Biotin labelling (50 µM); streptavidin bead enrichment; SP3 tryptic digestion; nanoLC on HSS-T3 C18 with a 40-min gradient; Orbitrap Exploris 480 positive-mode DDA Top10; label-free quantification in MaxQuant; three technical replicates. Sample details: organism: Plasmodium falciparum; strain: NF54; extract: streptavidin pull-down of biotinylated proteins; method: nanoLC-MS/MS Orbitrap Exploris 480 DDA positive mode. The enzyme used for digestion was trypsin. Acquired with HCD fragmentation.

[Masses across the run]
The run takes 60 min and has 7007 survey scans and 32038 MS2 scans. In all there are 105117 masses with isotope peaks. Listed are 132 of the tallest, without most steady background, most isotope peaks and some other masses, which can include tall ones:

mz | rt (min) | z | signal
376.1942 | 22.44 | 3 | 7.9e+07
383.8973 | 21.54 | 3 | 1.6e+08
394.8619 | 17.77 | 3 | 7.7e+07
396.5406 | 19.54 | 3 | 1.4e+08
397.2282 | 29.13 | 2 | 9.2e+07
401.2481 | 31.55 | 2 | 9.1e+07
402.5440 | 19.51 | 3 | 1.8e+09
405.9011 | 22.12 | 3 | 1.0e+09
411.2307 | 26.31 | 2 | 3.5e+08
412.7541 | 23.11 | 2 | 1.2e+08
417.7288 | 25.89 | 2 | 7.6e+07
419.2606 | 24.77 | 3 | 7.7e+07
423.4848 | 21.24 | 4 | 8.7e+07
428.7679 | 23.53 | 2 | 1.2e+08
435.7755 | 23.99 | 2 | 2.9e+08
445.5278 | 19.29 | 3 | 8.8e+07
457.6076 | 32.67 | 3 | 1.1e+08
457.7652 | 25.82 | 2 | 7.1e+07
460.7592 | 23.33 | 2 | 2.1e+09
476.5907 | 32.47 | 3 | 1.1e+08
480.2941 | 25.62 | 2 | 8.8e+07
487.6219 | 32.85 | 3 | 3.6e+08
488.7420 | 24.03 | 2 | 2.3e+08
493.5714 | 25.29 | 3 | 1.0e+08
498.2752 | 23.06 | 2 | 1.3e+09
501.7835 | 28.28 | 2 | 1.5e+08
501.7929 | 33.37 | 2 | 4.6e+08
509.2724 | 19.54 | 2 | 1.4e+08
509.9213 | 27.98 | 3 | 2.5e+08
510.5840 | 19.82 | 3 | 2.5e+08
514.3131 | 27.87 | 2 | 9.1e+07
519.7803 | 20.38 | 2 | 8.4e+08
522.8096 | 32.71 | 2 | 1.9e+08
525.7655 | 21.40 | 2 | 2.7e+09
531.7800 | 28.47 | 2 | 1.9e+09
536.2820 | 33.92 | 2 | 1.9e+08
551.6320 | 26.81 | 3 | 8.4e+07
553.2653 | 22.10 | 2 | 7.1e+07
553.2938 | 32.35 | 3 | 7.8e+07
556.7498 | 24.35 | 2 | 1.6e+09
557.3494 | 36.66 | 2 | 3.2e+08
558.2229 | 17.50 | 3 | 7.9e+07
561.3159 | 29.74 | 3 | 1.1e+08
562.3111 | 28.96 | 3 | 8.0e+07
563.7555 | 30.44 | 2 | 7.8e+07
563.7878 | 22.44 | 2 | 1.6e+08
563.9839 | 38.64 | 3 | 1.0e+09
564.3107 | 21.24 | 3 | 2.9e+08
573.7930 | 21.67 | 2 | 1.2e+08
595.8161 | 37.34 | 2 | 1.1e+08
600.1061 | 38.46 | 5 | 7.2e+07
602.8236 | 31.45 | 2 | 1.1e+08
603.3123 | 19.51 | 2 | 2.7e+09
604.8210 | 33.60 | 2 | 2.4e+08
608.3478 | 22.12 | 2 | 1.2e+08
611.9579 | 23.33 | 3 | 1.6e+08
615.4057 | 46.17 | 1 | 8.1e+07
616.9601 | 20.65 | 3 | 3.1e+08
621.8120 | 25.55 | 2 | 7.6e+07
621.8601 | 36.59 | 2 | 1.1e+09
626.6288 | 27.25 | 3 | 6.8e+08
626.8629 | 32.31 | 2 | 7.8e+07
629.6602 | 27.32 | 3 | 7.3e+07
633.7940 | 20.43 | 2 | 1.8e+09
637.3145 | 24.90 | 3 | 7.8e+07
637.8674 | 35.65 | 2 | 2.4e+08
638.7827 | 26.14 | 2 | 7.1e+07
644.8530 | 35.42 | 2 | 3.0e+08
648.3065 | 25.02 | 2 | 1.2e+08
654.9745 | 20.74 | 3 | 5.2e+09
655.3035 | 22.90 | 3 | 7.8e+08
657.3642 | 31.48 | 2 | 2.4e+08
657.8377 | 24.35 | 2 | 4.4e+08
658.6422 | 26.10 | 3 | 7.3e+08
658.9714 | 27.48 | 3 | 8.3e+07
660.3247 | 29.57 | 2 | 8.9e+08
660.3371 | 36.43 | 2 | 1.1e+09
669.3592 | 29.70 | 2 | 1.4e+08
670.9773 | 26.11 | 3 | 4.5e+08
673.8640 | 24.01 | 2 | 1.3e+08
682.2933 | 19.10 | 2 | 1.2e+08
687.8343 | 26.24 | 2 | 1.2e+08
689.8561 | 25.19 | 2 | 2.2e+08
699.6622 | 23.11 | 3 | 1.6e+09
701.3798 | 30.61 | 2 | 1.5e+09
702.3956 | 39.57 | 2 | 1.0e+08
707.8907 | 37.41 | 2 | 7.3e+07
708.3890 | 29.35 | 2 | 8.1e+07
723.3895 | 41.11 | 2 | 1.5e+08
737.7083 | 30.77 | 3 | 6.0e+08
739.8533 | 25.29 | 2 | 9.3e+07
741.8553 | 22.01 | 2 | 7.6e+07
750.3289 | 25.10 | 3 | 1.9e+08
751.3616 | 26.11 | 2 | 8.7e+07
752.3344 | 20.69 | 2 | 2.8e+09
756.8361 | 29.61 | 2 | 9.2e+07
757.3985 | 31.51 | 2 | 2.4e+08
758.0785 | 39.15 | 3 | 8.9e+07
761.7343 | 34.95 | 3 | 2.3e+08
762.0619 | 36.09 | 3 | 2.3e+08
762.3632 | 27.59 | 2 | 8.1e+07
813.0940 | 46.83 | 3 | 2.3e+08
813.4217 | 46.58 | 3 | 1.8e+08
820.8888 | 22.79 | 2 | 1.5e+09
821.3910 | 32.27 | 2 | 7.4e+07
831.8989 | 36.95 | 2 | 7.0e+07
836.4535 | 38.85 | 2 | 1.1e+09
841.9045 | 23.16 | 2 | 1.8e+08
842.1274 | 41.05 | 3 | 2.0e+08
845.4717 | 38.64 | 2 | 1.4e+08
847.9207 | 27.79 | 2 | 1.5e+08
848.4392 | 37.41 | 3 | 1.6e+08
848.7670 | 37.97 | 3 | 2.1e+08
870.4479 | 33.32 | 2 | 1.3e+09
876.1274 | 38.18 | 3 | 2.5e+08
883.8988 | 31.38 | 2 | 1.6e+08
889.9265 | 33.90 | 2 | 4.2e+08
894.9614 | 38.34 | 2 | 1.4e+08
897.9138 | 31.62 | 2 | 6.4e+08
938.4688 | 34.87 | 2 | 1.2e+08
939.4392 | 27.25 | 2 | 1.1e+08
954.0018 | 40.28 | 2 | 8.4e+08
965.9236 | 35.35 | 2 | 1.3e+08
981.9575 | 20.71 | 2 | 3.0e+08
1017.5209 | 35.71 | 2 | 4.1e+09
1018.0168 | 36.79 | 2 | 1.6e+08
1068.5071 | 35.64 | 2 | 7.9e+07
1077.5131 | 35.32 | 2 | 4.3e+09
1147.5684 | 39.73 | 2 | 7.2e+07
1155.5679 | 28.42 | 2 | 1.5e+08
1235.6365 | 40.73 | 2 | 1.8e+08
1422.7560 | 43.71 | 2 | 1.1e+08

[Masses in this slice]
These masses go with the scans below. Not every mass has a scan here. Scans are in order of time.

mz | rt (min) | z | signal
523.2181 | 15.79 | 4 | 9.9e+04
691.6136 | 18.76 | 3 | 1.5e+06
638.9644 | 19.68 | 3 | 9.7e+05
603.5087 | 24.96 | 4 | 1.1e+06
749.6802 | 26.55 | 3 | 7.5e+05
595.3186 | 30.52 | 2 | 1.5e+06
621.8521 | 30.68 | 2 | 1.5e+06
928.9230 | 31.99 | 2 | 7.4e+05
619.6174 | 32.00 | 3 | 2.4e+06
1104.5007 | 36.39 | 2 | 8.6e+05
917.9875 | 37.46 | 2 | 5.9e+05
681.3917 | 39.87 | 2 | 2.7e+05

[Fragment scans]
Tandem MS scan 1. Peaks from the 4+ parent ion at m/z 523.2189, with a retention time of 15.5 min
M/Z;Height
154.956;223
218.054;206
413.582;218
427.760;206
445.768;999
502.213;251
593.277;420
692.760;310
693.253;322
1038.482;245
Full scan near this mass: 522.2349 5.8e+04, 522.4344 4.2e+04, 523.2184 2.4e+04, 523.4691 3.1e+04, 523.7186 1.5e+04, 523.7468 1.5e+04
Interpreted peaks: y6+ = 593.277; b12++ = 692.760
Ranked matches: {"C(cam)GVHDYHGDNNDLGTAC(cam)GK": "60%"}

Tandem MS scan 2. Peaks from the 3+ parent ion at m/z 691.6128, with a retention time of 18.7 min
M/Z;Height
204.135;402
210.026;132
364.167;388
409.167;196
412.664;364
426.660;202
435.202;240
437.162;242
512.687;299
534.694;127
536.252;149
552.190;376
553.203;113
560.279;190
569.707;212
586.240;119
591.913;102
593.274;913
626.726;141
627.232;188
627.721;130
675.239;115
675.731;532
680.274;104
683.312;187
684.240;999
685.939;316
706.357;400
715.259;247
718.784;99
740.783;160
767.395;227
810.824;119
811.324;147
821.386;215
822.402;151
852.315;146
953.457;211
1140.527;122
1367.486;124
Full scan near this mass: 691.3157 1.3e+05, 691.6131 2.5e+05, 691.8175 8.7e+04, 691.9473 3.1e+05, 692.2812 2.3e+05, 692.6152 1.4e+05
Interpreted peaks: y2+ +GK = 204.135; y3+ +C(cam) = 364.167; y4+ +A = 435.202; y5+ +T = 536.252; y6+ +G = 593.274; y7+ +L = 706.357; y8+ +D = 821.386; y16+++ = 591.913; b4+ = 437.162; b5+ +D = 552.190; b6+ +Y = 715.259; b7+ +H = 852.315; b7++ = 426.660; b9++ +GD = 512.687; b10++ +N = 569.707; b11++ +N = 626.726; b12+ +D = 1367.486; b12++ = 684.240; b13++ +L = 740.783; b12-H2O++ = 675.239; b12-NH3++ = 675.731; a4+ = 409.167; p-NH3+++ = 685.939; b11++ M+1 = 627.232
Ranked matches: {"C(pyrocam)GVHDYHGDNNDLGTAC(cam)GK": "70%"}

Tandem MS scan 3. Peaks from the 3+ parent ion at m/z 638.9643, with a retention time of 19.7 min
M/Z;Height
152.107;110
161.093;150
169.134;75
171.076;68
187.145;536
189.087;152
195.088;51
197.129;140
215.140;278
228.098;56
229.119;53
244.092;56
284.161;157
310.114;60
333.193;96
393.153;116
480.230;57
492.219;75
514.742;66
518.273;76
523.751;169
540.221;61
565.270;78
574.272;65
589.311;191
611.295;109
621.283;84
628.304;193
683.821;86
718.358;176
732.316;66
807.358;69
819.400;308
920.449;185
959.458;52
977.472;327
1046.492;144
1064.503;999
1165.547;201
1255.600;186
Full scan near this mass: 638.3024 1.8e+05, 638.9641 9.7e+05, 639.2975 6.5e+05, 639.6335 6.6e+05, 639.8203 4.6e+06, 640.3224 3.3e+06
Interpreted peaks: y10+ = 1255.600; y10++ = 628.304; y13++ +DDQ = 807.358; b2+ +ST = 189.087; y11-NH3++ = 683.821; b2-H2O+ = 171.076; b3-H2O+ = 284.161; a2+ = 161.093
Ranked matches: {"STLDDQPEEDMHEIKK": "60%"}

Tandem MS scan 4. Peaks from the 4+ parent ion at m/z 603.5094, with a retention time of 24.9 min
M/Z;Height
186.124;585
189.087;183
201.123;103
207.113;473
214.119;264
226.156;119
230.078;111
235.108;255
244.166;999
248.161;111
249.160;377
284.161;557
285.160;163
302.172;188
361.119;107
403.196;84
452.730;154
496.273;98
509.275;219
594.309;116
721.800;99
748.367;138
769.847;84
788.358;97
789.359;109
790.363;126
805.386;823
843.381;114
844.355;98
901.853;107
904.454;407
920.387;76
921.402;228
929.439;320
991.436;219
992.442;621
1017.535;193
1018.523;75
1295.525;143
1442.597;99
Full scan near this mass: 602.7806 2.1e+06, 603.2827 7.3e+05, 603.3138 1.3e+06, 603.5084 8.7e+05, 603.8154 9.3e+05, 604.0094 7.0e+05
Interpreted peaks: y2+ +PK = 244.166; y13++ = 769.847; y14++ +F = 843.381; b2+ +YA = 235.108; y2-H2O+ = 226.156; a2+ = 207.113; int(MDN) = 361.119
Ranked matches: {"YAMDNMFGDENREDHINDPK": "60%"}
Further peaks fit a co-eluting peptide: STLVGHDTFTK (2+), giving b2+ = 189.087; y2+ = 248.161; b3+ = 302.172; y4+ = 496.273; y6+ = 748.367; y7+ = 805.386; y8+ = 904.454; y9+ = 1017.535

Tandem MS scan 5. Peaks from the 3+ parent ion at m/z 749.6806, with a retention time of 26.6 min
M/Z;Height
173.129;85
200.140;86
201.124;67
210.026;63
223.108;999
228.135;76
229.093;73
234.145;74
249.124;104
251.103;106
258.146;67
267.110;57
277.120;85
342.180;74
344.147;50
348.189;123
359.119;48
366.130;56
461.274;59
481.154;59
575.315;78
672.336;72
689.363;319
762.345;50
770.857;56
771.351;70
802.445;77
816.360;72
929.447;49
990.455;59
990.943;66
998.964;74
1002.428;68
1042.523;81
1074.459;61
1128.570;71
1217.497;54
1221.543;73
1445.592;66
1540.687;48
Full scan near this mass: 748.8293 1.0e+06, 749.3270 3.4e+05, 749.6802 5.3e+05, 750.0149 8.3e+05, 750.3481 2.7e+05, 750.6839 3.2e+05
Interpreted peaks: y2+ +SK = 234.145; y3+ +N = 348.189; y4+ +L = 461.274; y5+ +N = 575.315; y6+ +N = 689.363; y7+ +I = 802.445; y13+ = 1540.687; y13++ = 770.857; y17++ = 998.964; b2+ +SY = 251.103; b3+ +D = 366.130; b4+ +D = 481.154; b10+ = 1217.497; b12+ +NN = 1445.592; y6-NH3+ = 672.336; y13-NH3++ = 762.345; y17-NH3++ = 990.455; a2+ = 223.108; int(NI-CO) = 200.140; int(NI) = 228.135; int(NN) = 229.093; int(HE) = 267.110; int(NNI) = 342.180; int(DDI) = 344.147; int(DEN) = 359.119
Ranked matches: {"SYDDIIHEDENNINNLNSK": "99%"}

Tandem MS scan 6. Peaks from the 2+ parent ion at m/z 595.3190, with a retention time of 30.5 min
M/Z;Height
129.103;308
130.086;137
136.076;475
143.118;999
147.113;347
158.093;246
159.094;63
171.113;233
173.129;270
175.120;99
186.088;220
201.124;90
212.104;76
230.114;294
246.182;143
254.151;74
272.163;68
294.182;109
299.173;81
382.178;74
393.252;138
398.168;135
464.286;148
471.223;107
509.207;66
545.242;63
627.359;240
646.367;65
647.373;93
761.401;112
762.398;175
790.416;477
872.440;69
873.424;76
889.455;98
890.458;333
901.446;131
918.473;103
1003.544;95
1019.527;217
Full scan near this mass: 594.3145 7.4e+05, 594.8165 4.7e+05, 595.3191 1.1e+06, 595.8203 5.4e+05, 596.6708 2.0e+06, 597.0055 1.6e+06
Interpreted peaks: y1+ +K = 147.113; y2+ +V = 246.182; y3+ +F = 393.252; y4+ +A = 464.286; y5+ +Y = 627.359; y6+ +Y = 790.416; y7+ +Q = 918.473; y8+ +T = 1019.527; b2+ +GI = 171.113; b3+ +T = 272.163; y1-H2O+ = 129.103; y1-NH3+ = 130.086; y7-NH3+ = 901.446; b3-H2O+ = 254.151; a2+ = 143.118; int(TQ-H2O) = 212.104; int(TQ) = 230.114; int(YAF) = 382.178; int(YYAF) = 545.242; imm. Y = 136.076
Ranked matches: {"GITQYYAFVK": "99%"}

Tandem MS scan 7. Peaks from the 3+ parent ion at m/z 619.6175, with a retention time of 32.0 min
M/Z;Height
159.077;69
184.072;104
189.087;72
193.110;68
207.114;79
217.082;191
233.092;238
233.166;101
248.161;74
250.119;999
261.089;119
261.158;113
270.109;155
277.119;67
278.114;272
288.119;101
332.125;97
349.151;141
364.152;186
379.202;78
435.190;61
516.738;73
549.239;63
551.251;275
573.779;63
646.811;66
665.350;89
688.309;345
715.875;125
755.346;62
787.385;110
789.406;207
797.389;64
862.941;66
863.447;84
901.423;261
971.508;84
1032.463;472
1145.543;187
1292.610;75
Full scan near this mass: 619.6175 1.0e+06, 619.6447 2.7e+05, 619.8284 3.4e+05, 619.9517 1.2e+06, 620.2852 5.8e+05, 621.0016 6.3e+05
Interpreted peaks: y2+ +TK = 248.161; y3+ +M = 379.202; y5+ +GD = 551.251; y6+ +H = 688.309; y7+ +V = 787.385; y8+ +N = 901.423; y9+ +M = 1032.463; y9++ = 516.738; y10+ +L = 1145.543; y11+ +F = 1292.610; y11++ = 646.811; b2+ +NY = 278.114; b3+ +A = 349.151; b2-NH3+ = 261.089; b3-NH3+ = 332.125; a2+ = 250.119; int(AS) = 159.077; int(SE-CO) = 189.087; int(SE) = 217.082; int(FL-CO) = 233.166; int(FL) = 261.158; int(ASE-H2O) = 270.109; int(EF) = 277.119; int(ASE) = 288.119; int(SEF) = 364.152; int(ASEF) = 435.190
Ranked matches: {"NYASEFLMNVHGDMTK": "99%"}

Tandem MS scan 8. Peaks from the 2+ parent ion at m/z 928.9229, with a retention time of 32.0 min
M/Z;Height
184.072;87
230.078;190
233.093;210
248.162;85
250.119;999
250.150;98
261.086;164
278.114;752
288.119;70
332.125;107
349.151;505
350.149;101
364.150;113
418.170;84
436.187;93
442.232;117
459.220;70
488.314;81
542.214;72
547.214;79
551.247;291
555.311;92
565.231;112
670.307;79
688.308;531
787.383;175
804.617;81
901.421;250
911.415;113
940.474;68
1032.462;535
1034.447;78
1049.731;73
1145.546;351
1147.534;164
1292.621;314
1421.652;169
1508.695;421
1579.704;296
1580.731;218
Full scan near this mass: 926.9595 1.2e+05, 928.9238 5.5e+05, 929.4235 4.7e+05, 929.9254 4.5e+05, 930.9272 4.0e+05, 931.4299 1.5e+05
The same neutral mass as scan 7, in a different charge state and at about the same time. Recurring here: scan 7's y2+, y5+, y6+, y7+, y8+, y9+, y10+ and y11+.
Interpreted peaks: y2+ +TK = 248.162; y5+ +GDM = 551.247; y6+ +H = 688.308; y7+ +V = 787.383; y8+ +N = 901.421; y9+ +M = 1032.462; y10+ +L = 1145.546; y11+ +F = 1292.621; y12+ +E = 1421.652; y13+ +S = 1508.695; y14+ +A = 1579.704; b2+ +NY = 278.114; b3+ +A = 349.151; b4+ +S = 436.187; b5+ +E = 565.231; y6-H2O+ = 670.307; b2-NH3+ = 261.086; b3-NH3+ = 332.125; b4-H2O+ = 418.170; b5-H2O+ = 547.214; a2+ = 250.119; int(ASE) = 288.119; int(SEF) = 364.150
Ranked matches: {"NYASEFLMNVHGDMTK": "99%"}

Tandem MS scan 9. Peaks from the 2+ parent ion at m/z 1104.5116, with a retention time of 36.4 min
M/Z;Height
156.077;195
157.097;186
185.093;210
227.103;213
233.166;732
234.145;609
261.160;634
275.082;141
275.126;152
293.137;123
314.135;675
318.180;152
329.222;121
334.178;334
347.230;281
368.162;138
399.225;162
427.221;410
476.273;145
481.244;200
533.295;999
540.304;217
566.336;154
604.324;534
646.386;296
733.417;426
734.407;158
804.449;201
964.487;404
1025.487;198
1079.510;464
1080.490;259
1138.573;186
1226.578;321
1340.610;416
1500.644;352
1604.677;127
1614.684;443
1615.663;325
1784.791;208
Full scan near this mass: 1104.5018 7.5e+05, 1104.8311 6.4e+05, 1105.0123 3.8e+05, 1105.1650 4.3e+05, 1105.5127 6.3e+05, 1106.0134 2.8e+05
Interpreted peaks: y2+ +SK = 234.145; y3+ +I = 347.230; y4+ +E = 476.273; y5+ +G = 533.295; y6+ +I = 646.386; y7+ +S = 733.417; y8+ +A = 804.449; y9+ +C(cam) = 964.487; y10+ +D = 1079.510; y11+ +F = 1226.578; y12+ +N = 1340.610; y13+ +C(cam) = 1500.644; y14+ +N = 1614.684; y16+ +GL = 1784.791; b2+ +FL = 261.160; b4+ +YG = 481.244; y3-H2O+ = 329.222; a2+ = 233.166; int(NC(cam)) = 275.082; int(LYG) = 334.178
Ranked matches: {"FLYGLNC(cam)NFDC(cam)ASIGEISK": "99%"}

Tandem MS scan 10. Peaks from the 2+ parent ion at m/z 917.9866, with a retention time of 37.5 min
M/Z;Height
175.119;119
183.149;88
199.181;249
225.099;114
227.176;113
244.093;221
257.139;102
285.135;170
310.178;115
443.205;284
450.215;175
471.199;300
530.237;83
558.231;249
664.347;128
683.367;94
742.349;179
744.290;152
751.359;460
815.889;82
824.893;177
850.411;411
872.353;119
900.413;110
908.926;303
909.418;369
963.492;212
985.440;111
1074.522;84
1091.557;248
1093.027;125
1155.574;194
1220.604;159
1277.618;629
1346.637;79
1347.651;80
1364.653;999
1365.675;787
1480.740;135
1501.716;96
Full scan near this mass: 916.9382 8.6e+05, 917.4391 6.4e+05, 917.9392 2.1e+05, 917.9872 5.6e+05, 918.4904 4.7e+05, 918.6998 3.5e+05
Interpreted peaks: y2+ +YK = 310.178; y9+ = 1155.574; y12+ +DPI = 1480.740; b2+ +LL = 227.176; a2+ = 199.181
Ranked matches: {"LLQDPIDENNLFLYK": "90%"}

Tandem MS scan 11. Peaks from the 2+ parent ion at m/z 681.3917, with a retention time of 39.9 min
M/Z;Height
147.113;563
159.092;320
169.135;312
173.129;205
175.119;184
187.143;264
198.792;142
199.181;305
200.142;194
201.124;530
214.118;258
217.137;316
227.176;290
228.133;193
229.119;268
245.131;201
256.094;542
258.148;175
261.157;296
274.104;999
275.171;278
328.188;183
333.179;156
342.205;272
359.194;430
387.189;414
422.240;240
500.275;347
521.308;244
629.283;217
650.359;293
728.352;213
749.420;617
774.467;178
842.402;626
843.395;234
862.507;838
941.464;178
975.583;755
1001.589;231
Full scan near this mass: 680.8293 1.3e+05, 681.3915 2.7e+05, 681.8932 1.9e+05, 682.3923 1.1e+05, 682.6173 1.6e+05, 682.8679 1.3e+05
Interpreted peaks: y1+ +K = 147.113; y2+ +Q = 275.171; y3+ +F = 422.240; y4+ +V = 521.308; y5+ +E = 650.359; y6+ +V = 749.420; y7+ +L = 862.507; y8+ +L = 975.583; b3+ +ASD = 274.104; b4+ +I = 387.189; b5+ +L = 500.275; y2-NH3+ = 258.148; b3-H2O+ = 256.094; a4+ = 359.194; int(IL-CO) = 199.181; int(DI-CO) = 201.124; int(IL) = 227.176; int(DI) = 229.119; int(VEV) = 328.188; int(DIL) = 342.205
Ranked matches: {"ASDILLVEVFQK": "99%"}

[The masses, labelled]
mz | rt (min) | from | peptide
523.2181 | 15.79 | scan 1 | C(cam)GVHDYHGDNNDLGTAC(cam)GK (uncertain)
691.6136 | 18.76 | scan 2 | C(pyrocam)GVHDYHGDNNDLGTAC(cam)GK (uncertain)
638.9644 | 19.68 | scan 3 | STLDDQPEEDMHEIKK (uncertain)
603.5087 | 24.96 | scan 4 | YAMDNMFGDENREDHINDPK (uncertain)
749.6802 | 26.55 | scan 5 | SYDDIIHEDENNINNLNSK
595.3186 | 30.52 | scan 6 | GITQYYAFVK
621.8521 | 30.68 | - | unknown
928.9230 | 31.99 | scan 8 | NYASEFLMNVHGDMTK
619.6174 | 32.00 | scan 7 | NYASEFLMNVHGDMTK
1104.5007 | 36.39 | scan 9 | FLYGLNC(cam)NFDC(cam)ASIGEISK
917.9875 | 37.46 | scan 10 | LLQDPIDENNLFLYK
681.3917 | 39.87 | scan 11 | ASDILLVEVFQK